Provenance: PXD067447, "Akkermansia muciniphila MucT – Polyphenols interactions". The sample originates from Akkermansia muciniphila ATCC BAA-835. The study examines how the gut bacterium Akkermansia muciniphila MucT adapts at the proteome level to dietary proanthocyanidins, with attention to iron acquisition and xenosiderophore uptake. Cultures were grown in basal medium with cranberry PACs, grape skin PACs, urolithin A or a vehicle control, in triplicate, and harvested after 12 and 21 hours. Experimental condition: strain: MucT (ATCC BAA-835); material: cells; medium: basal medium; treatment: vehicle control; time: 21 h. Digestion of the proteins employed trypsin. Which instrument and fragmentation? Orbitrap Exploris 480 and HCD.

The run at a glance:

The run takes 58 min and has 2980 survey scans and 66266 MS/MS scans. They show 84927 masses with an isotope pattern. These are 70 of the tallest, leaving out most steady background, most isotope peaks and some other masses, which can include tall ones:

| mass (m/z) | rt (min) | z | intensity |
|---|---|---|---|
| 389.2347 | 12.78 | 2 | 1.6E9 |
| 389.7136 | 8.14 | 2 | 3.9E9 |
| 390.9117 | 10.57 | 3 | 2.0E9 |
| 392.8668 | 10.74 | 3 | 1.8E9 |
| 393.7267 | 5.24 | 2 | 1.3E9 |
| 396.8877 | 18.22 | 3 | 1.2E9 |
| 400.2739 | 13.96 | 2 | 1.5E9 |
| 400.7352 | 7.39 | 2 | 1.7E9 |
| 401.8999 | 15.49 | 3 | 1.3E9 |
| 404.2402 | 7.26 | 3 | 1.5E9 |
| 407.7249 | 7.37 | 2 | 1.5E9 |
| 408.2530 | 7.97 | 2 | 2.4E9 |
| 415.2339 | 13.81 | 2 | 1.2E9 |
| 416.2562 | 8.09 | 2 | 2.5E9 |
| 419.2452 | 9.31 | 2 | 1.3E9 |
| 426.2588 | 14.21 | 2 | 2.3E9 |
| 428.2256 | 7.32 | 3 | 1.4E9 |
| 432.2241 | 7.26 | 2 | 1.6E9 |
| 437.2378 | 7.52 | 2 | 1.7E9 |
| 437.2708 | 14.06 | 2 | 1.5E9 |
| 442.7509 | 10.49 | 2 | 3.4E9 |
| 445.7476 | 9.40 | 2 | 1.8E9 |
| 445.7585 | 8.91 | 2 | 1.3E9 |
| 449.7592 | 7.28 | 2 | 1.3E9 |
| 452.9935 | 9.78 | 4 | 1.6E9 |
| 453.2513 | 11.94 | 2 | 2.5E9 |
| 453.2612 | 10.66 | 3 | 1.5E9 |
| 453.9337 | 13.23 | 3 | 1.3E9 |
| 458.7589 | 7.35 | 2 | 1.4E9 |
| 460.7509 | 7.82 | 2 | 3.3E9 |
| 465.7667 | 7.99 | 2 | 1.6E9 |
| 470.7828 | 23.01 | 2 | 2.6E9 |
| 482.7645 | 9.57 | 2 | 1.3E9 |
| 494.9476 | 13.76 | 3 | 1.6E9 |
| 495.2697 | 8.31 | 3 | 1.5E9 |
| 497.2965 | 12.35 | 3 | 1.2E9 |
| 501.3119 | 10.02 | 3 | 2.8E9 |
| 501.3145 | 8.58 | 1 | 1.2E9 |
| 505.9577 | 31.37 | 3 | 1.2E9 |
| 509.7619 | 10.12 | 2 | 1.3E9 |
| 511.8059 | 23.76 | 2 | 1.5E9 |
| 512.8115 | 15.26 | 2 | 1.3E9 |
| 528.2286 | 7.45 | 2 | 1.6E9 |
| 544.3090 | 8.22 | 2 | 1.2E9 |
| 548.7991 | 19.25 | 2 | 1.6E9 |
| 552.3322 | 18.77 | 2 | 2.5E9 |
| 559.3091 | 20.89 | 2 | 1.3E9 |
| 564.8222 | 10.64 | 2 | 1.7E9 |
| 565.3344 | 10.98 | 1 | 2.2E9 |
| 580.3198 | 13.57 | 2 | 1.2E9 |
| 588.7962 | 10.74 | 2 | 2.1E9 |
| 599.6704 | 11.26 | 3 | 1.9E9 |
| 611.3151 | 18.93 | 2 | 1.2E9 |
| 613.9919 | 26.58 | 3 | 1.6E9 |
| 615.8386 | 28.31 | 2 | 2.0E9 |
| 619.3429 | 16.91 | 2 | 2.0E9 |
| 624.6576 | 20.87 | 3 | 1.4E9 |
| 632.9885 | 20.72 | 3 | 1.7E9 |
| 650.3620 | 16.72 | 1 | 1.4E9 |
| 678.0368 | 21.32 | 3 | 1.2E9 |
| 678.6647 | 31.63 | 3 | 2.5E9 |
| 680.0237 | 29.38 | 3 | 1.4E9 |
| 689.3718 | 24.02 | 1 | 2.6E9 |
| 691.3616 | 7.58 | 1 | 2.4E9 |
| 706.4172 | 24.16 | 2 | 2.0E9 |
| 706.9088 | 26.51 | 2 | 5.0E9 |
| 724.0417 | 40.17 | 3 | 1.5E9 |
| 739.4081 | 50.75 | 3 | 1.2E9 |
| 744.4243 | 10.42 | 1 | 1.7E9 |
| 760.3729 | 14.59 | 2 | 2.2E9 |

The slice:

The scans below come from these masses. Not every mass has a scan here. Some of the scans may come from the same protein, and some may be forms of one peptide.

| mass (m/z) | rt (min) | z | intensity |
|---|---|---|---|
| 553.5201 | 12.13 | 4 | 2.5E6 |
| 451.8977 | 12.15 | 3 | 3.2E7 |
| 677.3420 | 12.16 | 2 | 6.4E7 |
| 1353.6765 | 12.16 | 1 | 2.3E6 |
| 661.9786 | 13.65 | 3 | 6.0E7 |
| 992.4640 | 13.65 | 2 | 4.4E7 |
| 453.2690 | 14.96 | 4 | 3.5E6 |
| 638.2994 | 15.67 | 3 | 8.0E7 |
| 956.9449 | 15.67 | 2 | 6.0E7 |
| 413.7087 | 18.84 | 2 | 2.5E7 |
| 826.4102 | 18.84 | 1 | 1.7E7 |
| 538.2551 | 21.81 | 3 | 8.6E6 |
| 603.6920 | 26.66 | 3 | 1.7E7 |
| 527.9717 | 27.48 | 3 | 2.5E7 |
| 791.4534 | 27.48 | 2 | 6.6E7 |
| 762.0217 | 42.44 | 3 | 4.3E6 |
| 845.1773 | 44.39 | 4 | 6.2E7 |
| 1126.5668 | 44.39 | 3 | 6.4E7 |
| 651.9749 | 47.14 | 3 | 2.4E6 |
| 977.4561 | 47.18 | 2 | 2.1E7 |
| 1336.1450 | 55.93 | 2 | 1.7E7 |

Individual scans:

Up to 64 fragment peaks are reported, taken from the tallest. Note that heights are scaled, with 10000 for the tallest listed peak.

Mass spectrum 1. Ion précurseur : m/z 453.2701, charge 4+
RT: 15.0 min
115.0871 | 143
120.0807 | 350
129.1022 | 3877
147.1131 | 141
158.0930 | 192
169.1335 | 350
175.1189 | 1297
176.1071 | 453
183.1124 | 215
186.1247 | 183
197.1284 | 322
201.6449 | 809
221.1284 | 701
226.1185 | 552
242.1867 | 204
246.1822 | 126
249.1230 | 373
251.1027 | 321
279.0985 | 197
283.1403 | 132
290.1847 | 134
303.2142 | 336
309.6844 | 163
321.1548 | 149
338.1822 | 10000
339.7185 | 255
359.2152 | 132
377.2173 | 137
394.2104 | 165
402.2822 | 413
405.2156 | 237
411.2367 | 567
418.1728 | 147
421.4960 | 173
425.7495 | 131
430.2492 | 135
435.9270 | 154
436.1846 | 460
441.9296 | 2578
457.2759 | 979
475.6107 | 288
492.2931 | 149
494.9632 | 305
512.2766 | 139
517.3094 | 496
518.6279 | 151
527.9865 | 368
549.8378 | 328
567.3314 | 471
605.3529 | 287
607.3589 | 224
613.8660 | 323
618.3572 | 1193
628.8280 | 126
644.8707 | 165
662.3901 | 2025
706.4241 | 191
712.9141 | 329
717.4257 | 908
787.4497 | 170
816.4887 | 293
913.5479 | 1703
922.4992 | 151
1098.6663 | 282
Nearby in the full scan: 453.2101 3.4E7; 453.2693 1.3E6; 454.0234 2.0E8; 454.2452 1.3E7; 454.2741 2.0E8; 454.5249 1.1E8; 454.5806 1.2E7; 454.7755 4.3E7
Ion assignments: -
Candidates, best first: unassigned

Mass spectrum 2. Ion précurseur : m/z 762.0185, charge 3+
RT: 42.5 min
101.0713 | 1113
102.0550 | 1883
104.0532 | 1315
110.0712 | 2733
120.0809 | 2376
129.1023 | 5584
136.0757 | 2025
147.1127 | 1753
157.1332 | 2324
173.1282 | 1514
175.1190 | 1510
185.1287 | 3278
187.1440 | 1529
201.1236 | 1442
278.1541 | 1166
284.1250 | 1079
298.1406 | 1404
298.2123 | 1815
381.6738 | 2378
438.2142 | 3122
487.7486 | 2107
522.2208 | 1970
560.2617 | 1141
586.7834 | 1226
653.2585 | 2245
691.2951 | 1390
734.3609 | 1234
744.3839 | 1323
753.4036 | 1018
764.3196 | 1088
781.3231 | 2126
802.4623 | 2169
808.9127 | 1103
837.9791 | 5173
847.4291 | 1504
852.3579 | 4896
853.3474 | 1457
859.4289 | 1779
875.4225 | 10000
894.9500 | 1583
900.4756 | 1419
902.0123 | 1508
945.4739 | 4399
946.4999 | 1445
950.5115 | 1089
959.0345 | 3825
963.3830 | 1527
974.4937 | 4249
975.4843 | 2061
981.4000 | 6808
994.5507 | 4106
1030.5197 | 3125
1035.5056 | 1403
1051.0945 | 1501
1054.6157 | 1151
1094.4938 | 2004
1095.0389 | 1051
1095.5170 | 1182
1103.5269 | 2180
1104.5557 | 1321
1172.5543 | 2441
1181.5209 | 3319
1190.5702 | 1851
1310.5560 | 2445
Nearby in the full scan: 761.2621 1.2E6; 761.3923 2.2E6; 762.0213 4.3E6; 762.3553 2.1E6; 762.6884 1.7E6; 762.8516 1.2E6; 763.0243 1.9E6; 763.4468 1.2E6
Ion assignments: 101.0713: immonium Q, 102.0550: immonium E, 104.0532: immonium M, 129.1023: y1-H2O, 147.1127: y1, 157.1332: int(AL-CO), 173.1282: int(SI-CO), 185.1287: int(AL), 201.1236: int(SI), 278.1541: y2, 381.6738: b6^2, 438.2142: b7^2, 487.7486: b8^2, 522.2208: y4, 560.2617: b4, 586.7834: b10-H2O^2, 653.2585: y5, 691.2951: b5, 781.3231: y6, 847.4291: a7, 852.3579: y7, 875.4225: b7, 946.4999: a8, 963.3830: y8-H2O, 974.4937: b8, 981.4000: y8, 1094.4938: y9, 1103.5269: b9, 1172.5543: b10-H2O, 1181.5209: y10, 1190.5702: b10, 1310.5560: y11
Candidates, best first: {"C(+71.04)RTQMALVESIEAQMDEMK": 0.70, "other": 0.30}
Source protein: Aminoglycoside phosphotransferase domain-containing protein (Amuc_0030, B2UL88), if the peptide is right

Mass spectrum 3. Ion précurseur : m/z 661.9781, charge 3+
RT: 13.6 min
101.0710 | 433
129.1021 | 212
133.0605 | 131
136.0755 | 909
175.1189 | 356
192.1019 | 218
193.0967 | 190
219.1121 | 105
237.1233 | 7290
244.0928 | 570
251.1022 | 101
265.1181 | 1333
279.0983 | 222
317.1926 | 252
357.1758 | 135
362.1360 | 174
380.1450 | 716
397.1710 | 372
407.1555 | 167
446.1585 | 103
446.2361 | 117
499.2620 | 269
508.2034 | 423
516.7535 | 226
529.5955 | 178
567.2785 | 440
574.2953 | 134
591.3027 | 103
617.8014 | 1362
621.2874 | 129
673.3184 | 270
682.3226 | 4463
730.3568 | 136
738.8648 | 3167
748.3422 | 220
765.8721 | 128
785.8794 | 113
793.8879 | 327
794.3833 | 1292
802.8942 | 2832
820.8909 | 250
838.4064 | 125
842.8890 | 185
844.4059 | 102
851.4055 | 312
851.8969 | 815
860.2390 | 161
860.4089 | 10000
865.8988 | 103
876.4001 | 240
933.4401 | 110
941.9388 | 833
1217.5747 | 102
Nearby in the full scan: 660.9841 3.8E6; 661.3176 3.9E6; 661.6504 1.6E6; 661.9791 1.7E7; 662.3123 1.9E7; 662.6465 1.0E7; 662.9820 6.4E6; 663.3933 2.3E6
Ion assignments: 101.0710: immonium Q, 136.0755: immonium Y, 175.1189: y1, 237.1233: a2, 244.0928: int(DQ), 251.1022: int(YD-CO), 265.1181: b2, 279.0983: int(YD), 317.1926: y3, 357.1758: int(DQI), 362.1360: b3-H2O, 380.1450: b3, 407.1555: int(YDQ), 446.2361: y4, 508.2034: b4, 516.7535: y8^2, 567.2785: y9^2, 574.2953: y5, 617.8014: y10^2, 621.2874: b5, 673.3184: y11-H2O^2, 682.3226: y11^2, 730.3568: y12-NH3^2, 738.8648: y12^2, 748.3422: y6, 793.8879: y13-H2O^2, 794.3833: y13-NH3^2, 802.8942: y13^2, 851.4055: y14-H2O^2, 851.8969: y14-NH3^2, 860.4089: y14^2, 876.4001: y7, 941.9388: y15^2, 1217.5747: y10-NH3
Candidates, best first: {"TYDQIETTRQC(+71.04)QEAAR": 0.90}
Source protein: Aminoglycoside phosphotransferase domain-containing protein (Amuc_0030, B2UL88)

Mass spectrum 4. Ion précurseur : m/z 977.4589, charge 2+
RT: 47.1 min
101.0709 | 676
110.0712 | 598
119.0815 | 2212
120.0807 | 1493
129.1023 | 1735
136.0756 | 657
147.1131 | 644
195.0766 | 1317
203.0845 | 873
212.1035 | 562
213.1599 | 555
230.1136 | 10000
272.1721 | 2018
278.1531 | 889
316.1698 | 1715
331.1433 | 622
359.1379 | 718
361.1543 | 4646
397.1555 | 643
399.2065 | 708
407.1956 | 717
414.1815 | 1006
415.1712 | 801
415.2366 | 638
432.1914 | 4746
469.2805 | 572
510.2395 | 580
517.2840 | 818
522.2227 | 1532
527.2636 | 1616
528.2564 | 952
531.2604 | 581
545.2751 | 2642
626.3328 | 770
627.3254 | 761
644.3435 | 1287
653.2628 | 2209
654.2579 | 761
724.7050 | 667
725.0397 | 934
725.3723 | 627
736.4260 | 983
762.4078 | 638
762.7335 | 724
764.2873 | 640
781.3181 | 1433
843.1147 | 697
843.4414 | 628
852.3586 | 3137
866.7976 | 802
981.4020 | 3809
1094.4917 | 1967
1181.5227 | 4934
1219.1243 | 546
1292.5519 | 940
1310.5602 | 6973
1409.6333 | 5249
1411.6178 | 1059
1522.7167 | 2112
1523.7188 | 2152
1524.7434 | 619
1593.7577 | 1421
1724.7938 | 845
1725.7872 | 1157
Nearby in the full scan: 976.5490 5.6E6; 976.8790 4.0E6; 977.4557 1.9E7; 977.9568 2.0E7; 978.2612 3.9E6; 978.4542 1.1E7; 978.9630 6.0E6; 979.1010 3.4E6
Ion assignments: 101.0709: immonium Q, 129.1023: y1-H2O, 147.1131: y1, 203.0845: int(MA), 212.1035: b2-H2O, 213.1599: int(LV), 230.1136: b2, 278.1531: y2, 316.1698: int(MAL), 331.1433: int(QMA), 361.1543: b3, 407.1956: y3, 414.1815: b4-H2O, 415.2366: int(MALV), 432.1914: b4, 517.2840: a5, 522.2227: y4, 527.2636: b5-H2O, 545.2751: b5, 626.3328: b6-H2O, 644.3435: b6, 653.2628: y5, 781.3181: y6, 852.3586: y7, 981.4020: y8, 1094.4917: y9, 1181.5227: y10, 1292.5519: y11-H2O, 1310.5602: y11, 1409.6333: y12, 1522.7167: y13, 1523.7188: y13 M+1, 1593.7577: y14, 1724.7938: y15, 1725.7872: y15 M+1
Candidates, best first: {"TQMALVESIEAQMDEMK": 0.99}
Source protein: Aminoglycoside phosphotransferase domain-containing protein (Amuc_0030, B2UL88)

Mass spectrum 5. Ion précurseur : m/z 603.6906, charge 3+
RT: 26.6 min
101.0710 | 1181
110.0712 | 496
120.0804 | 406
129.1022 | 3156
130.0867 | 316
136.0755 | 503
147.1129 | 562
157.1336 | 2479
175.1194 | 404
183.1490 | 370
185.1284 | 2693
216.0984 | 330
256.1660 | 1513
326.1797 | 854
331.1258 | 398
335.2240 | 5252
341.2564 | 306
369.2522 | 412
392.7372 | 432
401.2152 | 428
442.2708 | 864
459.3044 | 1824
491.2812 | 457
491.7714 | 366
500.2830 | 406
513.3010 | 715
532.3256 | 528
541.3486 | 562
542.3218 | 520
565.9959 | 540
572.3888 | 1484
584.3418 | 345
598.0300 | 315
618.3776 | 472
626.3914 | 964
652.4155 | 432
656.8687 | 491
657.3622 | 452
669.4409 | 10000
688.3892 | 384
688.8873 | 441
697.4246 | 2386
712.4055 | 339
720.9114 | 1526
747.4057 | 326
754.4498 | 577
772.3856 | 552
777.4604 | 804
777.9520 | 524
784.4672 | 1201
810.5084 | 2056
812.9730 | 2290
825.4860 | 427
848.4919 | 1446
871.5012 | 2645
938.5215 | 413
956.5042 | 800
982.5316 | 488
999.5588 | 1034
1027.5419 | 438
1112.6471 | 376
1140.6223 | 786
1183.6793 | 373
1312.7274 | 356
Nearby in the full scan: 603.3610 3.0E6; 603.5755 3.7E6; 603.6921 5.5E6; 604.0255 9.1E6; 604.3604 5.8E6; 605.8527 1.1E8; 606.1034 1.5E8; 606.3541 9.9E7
Ion assignments: 101.0710: immonium Q, 129.1022: y1-H2O, 130.0867: y1-NH3, 147.1129: y1, 157.1336: a2, 185.1284: b2, 216.0984: int(QS), 256.1660: b3, 331.1258: int(QSD), 335.2240: y6^2, 341.2564: a4, 369.2522: b4, 392.7372: y7^2, 459.3044: y4, 491.2812: y9-H2O^2, 491.7714: y9-NH3^2, 500.2830: y9^2, 513.3010: b10^2, 542.3218: y15^3, 565.9959: y16^3, 572.3888: y5, 626.3914: b6, 652.4155: y6-NH3, 656.8687: y12^2, 669.4409: y6, 697.4246: b7, 712.4055: y13-NH3^2, 720.9114: y13^2, 777.4604: y14^2, 784.4672: y7, 810.5084: b8, 812.9730: y15^2, 848.4919: y16^2, 871.5012: y8, 982.5316: y9-NH3, 999.5588: y9, 1112.6471: y10, 1140.6223: b11, 1183.6793: y11, 1312.7274: y12
Candidates, best first: {"LAALKEAIQSDPLGRVK": 0.99}
Source protein: Aminoglycoside phosphotransferase domain-containing protein (Amuc_0030, B2UL88)

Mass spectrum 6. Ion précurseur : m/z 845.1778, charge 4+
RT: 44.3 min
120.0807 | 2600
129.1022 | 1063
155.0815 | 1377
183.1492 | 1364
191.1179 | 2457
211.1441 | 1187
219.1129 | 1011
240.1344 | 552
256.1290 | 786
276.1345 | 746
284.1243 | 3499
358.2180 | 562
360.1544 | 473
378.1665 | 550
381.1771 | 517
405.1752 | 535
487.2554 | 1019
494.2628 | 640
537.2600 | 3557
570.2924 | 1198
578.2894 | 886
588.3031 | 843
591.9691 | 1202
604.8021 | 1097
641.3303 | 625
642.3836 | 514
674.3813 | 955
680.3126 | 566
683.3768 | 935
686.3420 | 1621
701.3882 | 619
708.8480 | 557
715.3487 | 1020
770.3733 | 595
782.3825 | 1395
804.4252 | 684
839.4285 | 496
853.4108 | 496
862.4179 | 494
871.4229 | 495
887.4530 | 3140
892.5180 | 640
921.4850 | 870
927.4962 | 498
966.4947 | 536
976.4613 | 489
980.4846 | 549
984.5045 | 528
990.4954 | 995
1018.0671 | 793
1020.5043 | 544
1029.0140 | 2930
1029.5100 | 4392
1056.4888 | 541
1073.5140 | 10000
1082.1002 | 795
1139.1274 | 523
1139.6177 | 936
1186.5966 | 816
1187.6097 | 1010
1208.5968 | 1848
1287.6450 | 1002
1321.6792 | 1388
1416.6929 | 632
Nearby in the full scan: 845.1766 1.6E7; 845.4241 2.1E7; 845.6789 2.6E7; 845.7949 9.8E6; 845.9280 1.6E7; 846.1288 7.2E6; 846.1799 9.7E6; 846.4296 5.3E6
Ion assignments: 120.0807: immonium F, 155.0815: int(PG), 183.1492: int(LP-CO), 191.1179: a2, 211.1441: int(LP), 219.1129: b2, 276.1345: b3, 284.1243: int(PGE), 360.1544: int(FET-H2O), 378.1665: int(FET), 381.1771: int(PGEP), 405.1752: b4, 487.2554: int(EPLF), 494.2628: int(PGEPL), 537.2600: y9^2, 578.2894: y5, 588.3031: int(PLFET), 591.9691: y15^3, 604.8021: b11^2, 641.3303: int(PGEPLF), 686.3420: y18^3, 701.3882: int(PLFETI), 708.8480: y12^2, 715.3487: y6, 782.3825: y13^2, 862.4179: y7, 887.4530: y15^2, 921.4850: b8, 976.4613: y8, 980.4846: y17^2, 1020.5043: y18-NH3^2, 1029.0140: y18^2, 1029.5100: y18^2 M+1, 1056.4888: y9-NH3, 1073.5140: y9, 1186.5966: y10, 1187.6097: y10 M+1, 1208.5968: b11, 1287.6450: y11, 1321.6792: b12, 1416.6929: y12
Candidates, best first: {"AFGEFQKLTADLPGEPLFETIPNFHNTTSR": 0.99}
Source protein: Aminoglycoside phosphotransferase domain-containing protein (Amuc_0030, B2UL88)

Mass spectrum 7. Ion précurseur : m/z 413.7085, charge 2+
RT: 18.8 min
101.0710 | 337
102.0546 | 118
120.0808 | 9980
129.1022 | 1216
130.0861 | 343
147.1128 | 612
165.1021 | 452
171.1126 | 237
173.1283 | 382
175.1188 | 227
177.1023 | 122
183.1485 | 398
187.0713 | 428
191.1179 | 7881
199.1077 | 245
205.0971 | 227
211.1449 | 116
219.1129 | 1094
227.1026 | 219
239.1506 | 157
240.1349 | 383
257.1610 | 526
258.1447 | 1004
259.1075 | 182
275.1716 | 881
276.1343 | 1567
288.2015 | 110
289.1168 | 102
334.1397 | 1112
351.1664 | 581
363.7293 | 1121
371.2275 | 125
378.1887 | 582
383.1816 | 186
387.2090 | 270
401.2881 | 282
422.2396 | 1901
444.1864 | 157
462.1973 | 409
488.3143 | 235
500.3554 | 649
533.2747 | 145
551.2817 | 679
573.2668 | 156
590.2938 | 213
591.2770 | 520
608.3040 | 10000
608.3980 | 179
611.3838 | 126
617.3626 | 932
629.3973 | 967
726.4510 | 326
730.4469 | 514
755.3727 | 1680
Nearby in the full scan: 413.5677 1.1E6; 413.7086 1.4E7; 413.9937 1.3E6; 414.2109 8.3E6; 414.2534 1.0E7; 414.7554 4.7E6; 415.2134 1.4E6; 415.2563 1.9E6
Ion assignments: 101.0710: immonium Q, 102.0546: immonium E, 120.0808: immonium F, 129.1022: y1-H2O, 130.0861: y1-NH3, 147.1128: y1, 177.1023: int(FG-CO), 187.0713: int(GE), 191.1179: a2, 205.0971: int(FG), 219.1129: b2, 257.1610: y2-H2O, 258.1447: y2-NH3, 275.1716: y2, 276.1343: b3, 334.1397: int(FGE), 378.1887: y6^2, 422.2396: y3, 462.1973: int(GEFQ), 533.2747: y4-H2O, 551.2817: y4, 590.2938: y5-H2O, 591.2770: y5-NH3, 608.3040: y5, 755.3727: y6
Candidates, best first: {"AFGEFQK": 0.99}
Source protein: Aminoglycoside phosphotransferase domain-containing protein (Amuc_0030, B2UL88)
Probable second peptide in the scan: TPEVIIR (2+, m/z 414.25): 175.1188: y1, 199.1077: b2, 288.2015: y2, 401.2881: y3, 500.3554: y4, 629.3973: y5, 726.4510: y6

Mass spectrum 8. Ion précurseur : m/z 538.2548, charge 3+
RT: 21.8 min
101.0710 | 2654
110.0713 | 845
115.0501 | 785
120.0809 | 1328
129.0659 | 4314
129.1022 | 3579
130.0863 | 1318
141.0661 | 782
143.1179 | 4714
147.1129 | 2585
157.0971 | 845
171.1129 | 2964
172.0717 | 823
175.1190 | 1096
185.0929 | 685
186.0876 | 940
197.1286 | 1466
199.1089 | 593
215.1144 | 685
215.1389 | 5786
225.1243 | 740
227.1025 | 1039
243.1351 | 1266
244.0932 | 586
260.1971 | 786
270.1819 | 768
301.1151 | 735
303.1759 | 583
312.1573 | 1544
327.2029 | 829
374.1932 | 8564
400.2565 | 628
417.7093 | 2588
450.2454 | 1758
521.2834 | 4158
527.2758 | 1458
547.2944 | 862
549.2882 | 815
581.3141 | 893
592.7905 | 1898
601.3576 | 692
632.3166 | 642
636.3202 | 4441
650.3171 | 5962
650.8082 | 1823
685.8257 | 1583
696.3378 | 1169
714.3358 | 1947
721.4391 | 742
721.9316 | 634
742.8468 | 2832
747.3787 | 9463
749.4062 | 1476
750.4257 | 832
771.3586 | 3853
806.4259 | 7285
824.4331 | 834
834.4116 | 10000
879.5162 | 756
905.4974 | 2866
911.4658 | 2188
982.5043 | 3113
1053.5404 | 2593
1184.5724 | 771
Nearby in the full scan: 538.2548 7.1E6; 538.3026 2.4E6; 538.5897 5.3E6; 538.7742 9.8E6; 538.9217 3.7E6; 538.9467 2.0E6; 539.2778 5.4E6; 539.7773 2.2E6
Ion assignments: 101.0710: a1, 120.0809: immonium F, 129.1022: y1-H2O, 130.0863: y1-NH3, 147.1129: y1, 527.2758: y9^2, 742.8468: y13^2, 982.5043: y8, 1053.5404: y9
Candidates, best first: {"QCQEAARAFGEFQK": 0.55, "other": 0.45}
Source protein: Aminoglycoside phosphotransferase domain-containing protein (Amuc_0030, B2UL88), if the peptide is right
Probable second peptide in the scan: EISPEAFQR (2+, m/z 538.77): 175.1190: y1, 303.1759: y2, 450.2454: y3, 521.2834: y4, 650.3171: y5, 747.3787: y6

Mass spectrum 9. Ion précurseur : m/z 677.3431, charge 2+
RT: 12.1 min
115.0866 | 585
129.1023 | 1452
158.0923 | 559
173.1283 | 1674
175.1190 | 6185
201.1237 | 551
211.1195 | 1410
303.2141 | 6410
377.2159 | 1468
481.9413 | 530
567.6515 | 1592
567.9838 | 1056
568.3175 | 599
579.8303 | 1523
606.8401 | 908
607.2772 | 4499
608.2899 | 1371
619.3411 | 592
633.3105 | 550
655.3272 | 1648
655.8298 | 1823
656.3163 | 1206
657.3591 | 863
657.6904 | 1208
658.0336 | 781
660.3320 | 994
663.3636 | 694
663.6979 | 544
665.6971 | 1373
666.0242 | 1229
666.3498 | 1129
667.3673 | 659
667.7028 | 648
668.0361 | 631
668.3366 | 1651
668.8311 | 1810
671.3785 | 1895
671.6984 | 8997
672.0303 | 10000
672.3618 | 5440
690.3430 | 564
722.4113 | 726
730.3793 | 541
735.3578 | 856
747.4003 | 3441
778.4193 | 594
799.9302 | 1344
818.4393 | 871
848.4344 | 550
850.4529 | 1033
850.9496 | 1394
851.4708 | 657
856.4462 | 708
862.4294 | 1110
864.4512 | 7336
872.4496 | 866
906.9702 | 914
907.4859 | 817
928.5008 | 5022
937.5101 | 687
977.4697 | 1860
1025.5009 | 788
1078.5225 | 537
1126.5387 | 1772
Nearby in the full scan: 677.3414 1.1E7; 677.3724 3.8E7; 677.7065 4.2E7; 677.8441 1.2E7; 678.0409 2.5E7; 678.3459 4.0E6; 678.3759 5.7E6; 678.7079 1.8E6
Ion assignments: 158.0923: y1-NH3, 175.1190: y1, 211.1195: b2-NH3, 377.2159: y3, 607.2772: b5, 619.3411: y5, 633.3105: y10-NH3^2, 668.3366: parent-H2O^2, 668.8311: parent-NH3^2, 730.3793: y6-NH3, 747.4003: y6, 848.4344: b7, 862.4294: y7, 977.4697: b8, 1025.5009: y8, 1078.5225: b9, 1126.5387: y9
Candidates, best first: {"ARTYDQIETTR": 0.99}
Source protein: Aminoglycoside phosphotransferase domain-containing protein (Amuc_0030, B2UL88)

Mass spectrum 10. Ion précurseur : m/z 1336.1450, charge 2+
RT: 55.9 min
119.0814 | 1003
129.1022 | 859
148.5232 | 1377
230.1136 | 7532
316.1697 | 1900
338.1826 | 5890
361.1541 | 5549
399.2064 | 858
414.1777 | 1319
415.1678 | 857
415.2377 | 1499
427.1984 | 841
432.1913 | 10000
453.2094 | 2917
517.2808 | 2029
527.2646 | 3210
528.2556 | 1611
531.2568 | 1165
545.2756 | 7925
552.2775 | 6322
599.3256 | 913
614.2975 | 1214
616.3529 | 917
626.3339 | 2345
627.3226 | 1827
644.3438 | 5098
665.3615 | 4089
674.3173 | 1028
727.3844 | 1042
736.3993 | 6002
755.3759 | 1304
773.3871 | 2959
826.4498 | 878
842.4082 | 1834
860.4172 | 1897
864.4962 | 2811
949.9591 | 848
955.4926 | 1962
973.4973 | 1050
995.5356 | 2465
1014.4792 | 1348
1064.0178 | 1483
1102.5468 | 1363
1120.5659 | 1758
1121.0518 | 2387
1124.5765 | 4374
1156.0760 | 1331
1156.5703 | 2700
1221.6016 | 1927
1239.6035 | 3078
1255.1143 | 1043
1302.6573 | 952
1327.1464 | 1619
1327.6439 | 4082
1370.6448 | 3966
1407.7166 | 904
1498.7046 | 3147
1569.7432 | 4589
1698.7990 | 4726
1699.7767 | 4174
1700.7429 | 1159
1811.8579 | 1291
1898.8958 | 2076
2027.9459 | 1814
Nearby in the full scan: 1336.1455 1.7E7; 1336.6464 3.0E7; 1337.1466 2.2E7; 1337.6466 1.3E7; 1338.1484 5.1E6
Compared with scan 4, the neutral mass is about 717.37 Da heavier. Recurring here: that scan's b2, b3, b4, b5 and b6. Shifted by that mass: that scan's y1 to 864.4962 (y7 here), y2 to 995.5356 (y8 here), y3 to 1124.5765 (y9 here), y4 to 1239.6035 (y10 here), y5 to 1370.6448 (y11 here).
Ion assignments: 230.1136: b2, 316.1697: int(MAL), 338.1826: y2, 361.1541: b3, 414.1777: b4-H2O, 415.1678: b4-NH3, 415.2377: int(MALV), 432.1913: b4, 453.2094: y3, 517.2808: a5, 527.2646: b5-H2O, 545.2756: b5, 552.2775: y4, 616.3529: a6, 626.3339: b6-H2O, 627.3226: b6-NH3, 644.3438: b6, 665.3615: y5, 736.3993: y6, 755.3759: b7-H2O, 773.3871: b7, 842.4082: b8-H2O, 860.4172: b8, 864.4962: y7, 949.9591: y16^2, 955.4926: b9-H2O, 973.4973: b9, 995.5356: y8, 1014.4792: y17^2, 1064.0178: y18^2, 1102.5468: b10, 1124.5765: y9, 1156.0760: y20^2, 1156.5703: y20^2 M+1, 1239.6035: y10, 1327.1464: parent-H2O^2, 1327.6439: parent-H2O^2 M+1, 1370.6448: y11, 1498.7046: y12, 1569.7432: y13, 1698.7990: y14, 1811.8579: y15, 1898.8958: y16, 2027.9459: y17
Candidates, best first: {"TQMALVESIEAQMDEMKAIVDRY": 0.99}
Source protein: Aminoglycoside phosphotransferase domain-containing protein (Amuc_0030, B2UL88)

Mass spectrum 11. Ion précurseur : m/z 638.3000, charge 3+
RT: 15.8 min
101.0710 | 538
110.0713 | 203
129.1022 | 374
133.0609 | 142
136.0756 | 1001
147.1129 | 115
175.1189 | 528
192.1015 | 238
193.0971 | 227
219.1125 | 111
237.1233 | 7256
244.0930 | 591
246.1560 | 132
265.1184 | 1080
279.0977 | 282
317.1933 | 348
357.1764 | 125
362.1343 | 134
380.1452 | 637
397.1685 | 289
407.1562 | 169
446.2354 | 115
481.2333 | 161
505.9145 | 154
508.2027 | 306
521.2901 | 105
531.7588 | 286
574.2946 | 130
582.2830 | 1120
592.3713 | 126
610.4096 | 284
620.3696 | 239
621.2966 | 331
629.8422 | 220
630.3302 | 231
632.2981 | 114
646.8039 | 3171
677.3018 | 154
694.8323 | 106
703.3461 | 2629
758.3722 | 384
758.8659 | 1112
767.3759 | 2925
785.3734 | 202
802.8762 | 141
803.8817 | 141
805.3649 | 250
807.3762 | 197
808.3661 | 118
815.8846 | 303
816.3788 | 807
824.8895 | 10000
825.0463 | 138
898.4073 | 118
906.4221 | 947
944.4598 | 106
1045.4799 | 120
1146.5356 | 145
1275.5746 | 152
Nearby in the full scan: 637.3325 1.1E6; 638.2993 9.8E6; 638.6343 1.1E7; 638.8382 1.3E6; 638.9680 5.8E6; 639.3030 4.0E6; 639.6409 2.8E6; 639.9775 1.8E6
Against scan 3, the neutral mass is about 71.03 Da lighter. Shared peaks include scan 3's b2, b3, b4, y1, y3, y4 and y5. Moved by the same mass, divided by the ion's charge: that scan's y6 to 677.3018, y7 to 805.3649, y8^2 to 481.2333, y9^2 to 531.7588, y10^2 to 582.2830.
Ion assignments: 101.0710: immonium Q, 136.0756: immonium Y, 175.1189: y1, 237.1233: a2, 244.0930: int(DQ), 246.1560: y2, 265.1184: b2, 279.0977: int(YD), 317.1933: y3, 357.1764: int(DQI), 362.1343: b3-H2O, 380.1452: b3, 407.1562: int(YDQ), 446.2354: y4, 481.2333: y8^2, 508.2027: b4, 531.7588: y9^2, 574.2946: y5, 582.2830: y10^2, 632.2981: parent-H2O^3, 646.8039: y11^2, 677.3018: y6, 694.8323: y12-NH3^2, 703.3461: y12^2, 758.3722: y13-H2O^2, 758.8659: y13-NH3^2, 767.3759: y13^2, 805.3649: y7, 815.8846: y14-H2O^2, 816.3788: y14-NH3^2, 824.8895: y14^2, 906.4221: y15^2, 1045.4799: y9-NH3, 1146.5356: y10-NH3, 1275.5746: y11-NH3
Candidates, best first: {"TYDQIETTRQCQEAAR": 0.99}
Source protein: Aminoglycoside phosphotransferase domain-containing protein (Amuc_0030, B2UL88)

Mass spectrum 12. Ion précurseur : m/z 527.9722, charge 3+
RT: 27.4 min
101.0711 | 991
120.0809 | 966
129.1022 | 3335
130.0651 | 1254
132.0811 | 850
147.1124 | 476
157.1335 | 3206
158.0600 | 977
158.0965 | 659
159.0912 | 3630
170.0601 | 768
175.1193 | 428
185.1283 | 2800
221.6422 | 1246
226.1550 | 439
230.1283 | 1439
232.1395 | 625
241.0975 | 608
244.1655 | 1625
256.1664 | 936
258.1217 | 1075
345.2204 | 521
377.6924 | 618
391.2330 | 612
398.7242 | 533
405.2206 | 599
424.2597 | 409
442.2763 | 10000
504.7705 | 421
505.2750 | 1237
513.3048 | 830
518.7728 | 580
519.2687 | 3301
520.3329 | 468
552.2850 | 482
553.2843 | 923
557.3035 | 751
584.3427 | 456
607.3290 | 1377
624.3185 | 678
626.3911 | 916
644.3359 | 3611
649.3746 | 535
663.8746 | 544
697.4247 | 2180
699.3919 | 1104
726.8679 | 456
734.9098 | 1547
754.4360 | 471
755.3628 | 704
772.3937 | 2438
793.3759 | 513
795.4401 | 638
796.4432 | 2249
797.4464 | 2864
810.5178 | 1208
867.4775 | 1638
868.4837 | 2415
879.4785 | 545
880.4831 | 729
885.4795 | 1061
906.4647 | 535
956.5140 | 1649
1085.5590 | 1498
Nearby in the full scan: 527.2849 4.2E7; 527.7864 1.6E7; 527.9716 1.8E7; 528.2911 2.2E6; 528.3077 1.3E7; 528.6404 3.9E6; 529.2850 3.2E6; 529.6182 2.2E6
Compared with scan 5, the neutral mass is about 227.16 Da lighter. Shared peaks include scan 5's b2, b3, b6, b7, b8 and b10^2. Shifted by that mass, divided by the ion's charge: scan 5's y6 to 442.2763 (y4 here), y6^2 to 221.6422 (y4^2 here), y7 to 557.3035 (y5 here), y8 to 644.3359 (y6 here), y9 to 772.3937 (y7 here).
Ion assignments: 101.0711: immonium Q, 157.1335: a2, 175.1193: y1, 185.1283: b2, 221.6422: y4^2, 232.1395: y2, 256.1664: b3, 345.2204: y3, 377.6924: y7-H2O^2, 442.2763: y4, 513.3048: b10^2, 557.3035: y5, 607.3290: y11^2, 626.3911: b6, 644.3359: y6, 663.8746: y12^2, 697.4247: b7, 699.3919: y13^2, 734.9098: y14^2, 755.3628: y7-NH3, 772.3937: y7, 810.5178: b8, 867.4775: y8-H2O, 885.4795: y8, 956.5140: y9, 1085.5590: y10
Candidates, best first: {"LAALKEAIQSDPLGR": 0.99}
Source protein: Aminoglycoside phosphotransferase domain-containing protein (Amuc_0030, B2UL88)

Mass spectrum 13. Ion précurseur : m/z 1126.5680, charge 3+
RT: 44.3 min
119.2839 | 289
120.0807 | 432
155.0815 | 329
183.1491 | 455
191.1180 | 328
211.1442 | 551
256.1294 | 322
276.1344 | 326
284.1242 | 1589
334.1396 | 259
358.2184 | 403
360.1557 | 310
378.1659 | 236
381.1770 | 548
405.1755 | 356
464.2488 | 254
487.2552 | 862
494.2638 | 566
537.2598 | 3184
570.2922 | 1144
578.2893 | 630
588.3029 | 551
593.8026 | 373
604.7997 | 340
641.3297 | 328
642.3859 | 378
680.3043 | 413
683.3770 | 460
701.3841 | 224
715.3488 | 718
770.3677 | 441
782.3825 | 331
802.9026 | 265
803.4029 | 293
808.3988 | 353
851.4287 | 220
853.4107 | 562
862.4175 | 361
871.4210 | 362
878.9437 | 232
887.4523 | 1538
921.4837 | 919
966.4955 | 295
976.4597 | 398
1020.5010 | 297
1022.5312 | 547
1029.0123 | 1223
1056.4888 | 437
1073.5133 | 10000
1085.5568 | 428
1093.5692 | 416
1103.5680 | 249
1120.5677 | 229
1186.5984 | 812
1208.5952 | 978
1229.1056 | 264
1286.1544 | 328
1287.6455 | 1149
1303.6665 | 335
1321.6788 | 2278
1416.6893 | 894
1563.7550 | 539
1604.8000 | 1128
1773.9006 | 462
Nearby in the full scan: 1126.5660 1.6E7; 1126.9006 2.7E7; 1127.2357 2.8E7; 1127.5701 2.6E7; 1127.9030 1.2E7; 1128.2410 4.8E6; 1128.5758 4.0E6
The same neutral mass as scan 6, at another charge and at about the same time. The peaks in common include that scan's y9, y9^2, y10, y11, y12, y13^2, y15^2 and y18^2.
Ion assignments: 120.0807: immonium F, 155.0815: int(PG), 183.1491: int(LP-CO), 191.1180: a2, 211.1442: int(LP), 276.1344: b3, 284.1242: int(PGE), 334.1396: int(FGE), 360.1557: int(FET-H2O), 378.1659: int(FET), 381.1770: int(PGEP), 405.1755: b4, 464.2488: y4, 487.2552: int(EPLF), 494.2638: int(PGEPL), 537.2598: y9^2, 578.2893: y5, 588.3029: int(PLFET), 593.8026: y10^2, 604.7997: b11^2, 641.3297: int(PGEPLF), 680.3043: b6, 701.3841: int(PLFETI), 715.3488: y6, 782.3825: y13^2, 802.9026: b15^2, 803.4029: b15^2 M+1, 808.3988: b7, 851.4287: b16^2, 862.4175: y7, 878.9437: y15-NH3^2, 887.4523: y15^2, 921.4837: b8, 976.4597: y8, 1020.5010: y18-NH3^2, 1022.5312: b9, 1029.0123: y18^2, 1056.4888: y9-NH3, 1073.5133: y9, 1085.5568: y19^2, 1093.5692: b10, 1120.5677: parent-H2O^3, 1186.5984: y10, 1208.5952: b11, 1229.1056: y22^2, 1287.6455: y11, 1303.6665: b12-H2O, 1321.6788: b12, 1416.6893: y12, 1563.7550: y13, 1604.8000: b15, 1773.9006: y15
Candidates, best first: {"AFGEFQKLTADLPGEPLFETIPNFHNTTSR": 0.99}
Source protein: Aminoglycoside phosphotransferase domain-containing protein (Amuc_0030, B2UL88)

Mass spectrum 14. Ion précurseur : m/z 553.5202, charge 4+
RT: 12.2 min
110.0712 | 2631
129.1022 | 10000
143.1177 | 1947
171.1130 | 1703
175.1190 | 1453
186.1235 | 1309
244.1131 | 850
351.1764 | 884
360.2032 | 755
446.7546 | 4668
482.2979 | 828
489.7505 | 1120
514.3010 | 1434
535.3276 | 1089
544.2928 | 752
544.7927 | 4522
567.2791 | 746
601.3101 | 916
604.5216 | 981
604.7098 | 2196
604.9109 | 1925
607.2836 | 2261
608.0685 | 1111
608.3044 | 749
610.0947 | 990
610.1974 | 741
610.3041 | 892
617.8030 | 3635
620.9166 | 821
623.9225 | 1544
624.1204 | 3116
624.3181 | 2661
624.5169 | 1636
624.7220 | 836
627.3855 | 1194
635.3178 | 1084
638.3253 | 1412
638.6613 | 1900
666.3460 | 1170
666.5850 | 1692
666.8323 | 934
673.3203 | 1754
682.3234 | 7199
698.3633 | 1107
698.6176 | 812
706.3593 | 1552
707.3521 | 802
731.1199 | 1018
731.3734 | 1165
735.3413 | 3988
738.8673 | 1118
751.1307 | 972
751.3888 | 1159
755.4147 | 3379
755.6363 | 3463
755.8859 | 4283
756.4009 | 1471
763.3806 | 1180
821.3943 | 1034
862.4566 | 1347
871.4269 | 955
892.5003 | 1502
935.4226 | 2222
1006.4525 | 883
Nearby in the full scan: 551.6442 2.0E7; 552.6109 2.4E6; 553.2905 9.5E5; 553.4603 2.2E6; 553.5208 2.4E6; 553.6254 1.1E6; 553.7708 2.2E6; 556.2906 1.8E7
Ion assignments: 175.1190: y1, 567.2791: y9^2, 607.2836: b5, 617.8030: y10^2, 673.3203: y11-H2O^2, 682.3234: y11^2, 707.3521: a6, 735.3413: b6, 738.8673: y12^2
Candidates, best first: {"ARTYDQIETTRQC(+71.04)QEAAR": 0.35, "other": 0.65}
Source protein: Aminoglycoside phosphotransferase domain-containing protein (Amuc_0030, B2UL88), if the peptide is right

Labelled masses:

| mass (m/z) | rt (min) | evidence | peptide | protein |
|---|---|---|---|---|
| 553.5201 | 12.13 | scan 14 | ARTYDQIETTRQC(+71.04)QEAAR (only a guess) | Aminoglycoside phosphotransferase domain-containing protein (B2UL88), if the peptide is right |
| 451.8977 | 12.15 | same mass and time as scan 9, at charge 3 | ARTYDQIETTR | Aminoglycoside phosphotransferase domain-containing protein (B2UL88) |
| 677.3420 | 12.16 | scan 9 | ARTYDQIETTR | Aminoglycoside phosphotransferase domain-containing protein (B2UL88) |
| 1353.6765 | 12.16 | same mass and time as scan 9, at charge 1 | ARTYDQIETTR | Aminoglycoside phosphotransferase domain-containing protein (B2UL88) |
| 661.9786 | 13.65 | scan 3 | TYDQIETTRQC(+71.04)QEAAR | Aminoglycoside phosphotransferase domain-containing protein (B2UL88) |
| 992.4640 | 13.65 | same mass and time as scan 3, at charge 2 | TYDQIETTRQC(+71.04)QEAAR | Aminoglycoside phosphotransferase domain-containing protein (B2UL88) |
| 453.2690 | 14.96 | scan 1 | no label | - |
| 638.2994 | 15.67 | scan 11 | TYDQIETTRQCQEAAR | Aminoglycoside phosphotransferase domain-containing protein (B2UL88) |
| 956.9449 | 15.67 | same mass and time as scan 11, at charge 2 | TYDQIETTRQCQEAAR | Aminoglycoside phosphotransferase domain-containing protein (B2UL88) |
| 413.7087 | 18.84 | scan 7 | AFGEFQK | Aminoglycoside phosphotransferase domain-containing protein (B2UL88) |
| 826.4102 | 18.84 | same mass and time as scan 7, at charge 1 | AFGEFQK | Aminoglycoside phosphotransferase domain-containing protein (B2UL88) |
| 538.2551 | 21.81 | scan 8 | QCQEAARAFGEFQK (uncertain) | Aminoglycoside phosphotransferase domain-containing protein (B2UL88), if the peptide is right |
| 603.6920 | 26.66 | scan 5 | LAALKEAIQSDPLGRVK | Aminoglycoside phosphotransferase domain-containing protein (B2UL88) |
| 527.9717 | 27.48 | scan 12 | LAALKEAIQSDPLGR | Aminoglycoside phosphotransferase domain-containing protein (B2UL88) |
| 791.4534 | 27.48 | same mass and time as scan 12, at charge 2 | LAALKEAIQSDPLGR | Aminoglycoside phosphotransferase domain-containing protein (B2UL88) |
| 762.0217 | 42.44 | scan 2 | C(+71.04)RTQMALVESIEAQMDEMK (uncertain) | Aminoglycoside phosphotransferase domain-containing protein (B2UL88), if the peptide is right |
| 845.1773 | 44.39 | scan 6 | AFGEFQKLTADLPGEPLFETIPNFHNTTSR | Aminoglycoside phosphotransferase domain-containing protein (B2UL88) |
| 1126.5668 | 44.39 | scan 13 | AFGEFQKLTADLPGEPLFETIPNFHNTTSR | Aminoglycoside phosphotransferase domain-containing protein (B2UL88) |
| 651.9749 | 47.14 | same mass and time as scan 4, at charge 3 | TQMALVESIEAQMDEMK | Aminoglycoside phosphotransferase domain-containing protein (B2UL88) |
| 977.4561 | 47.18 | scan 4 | TQMALVESIEAQMDEMK | Aminoglycoside phosphotransferase domain-containing protein (B2UL88) |
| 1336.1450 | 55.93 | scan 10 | TQMALVESIEAQMDEMKAIVDRY | Aminoglycoside phosphotransferase domain-containing protein (B2UL88) |

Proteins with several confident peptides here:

- Scans 3, 4, 5, 6, 7, 9, 10, 11, 12 and 13: 8 peptides of Aminoglycoside phosphotransferase domain-containing protein (Amuc_0030, B2UL88). These scans cover residues 118-182 and 342-364 of its 364 residues. Scans 2, 8 and 14 may belong here too.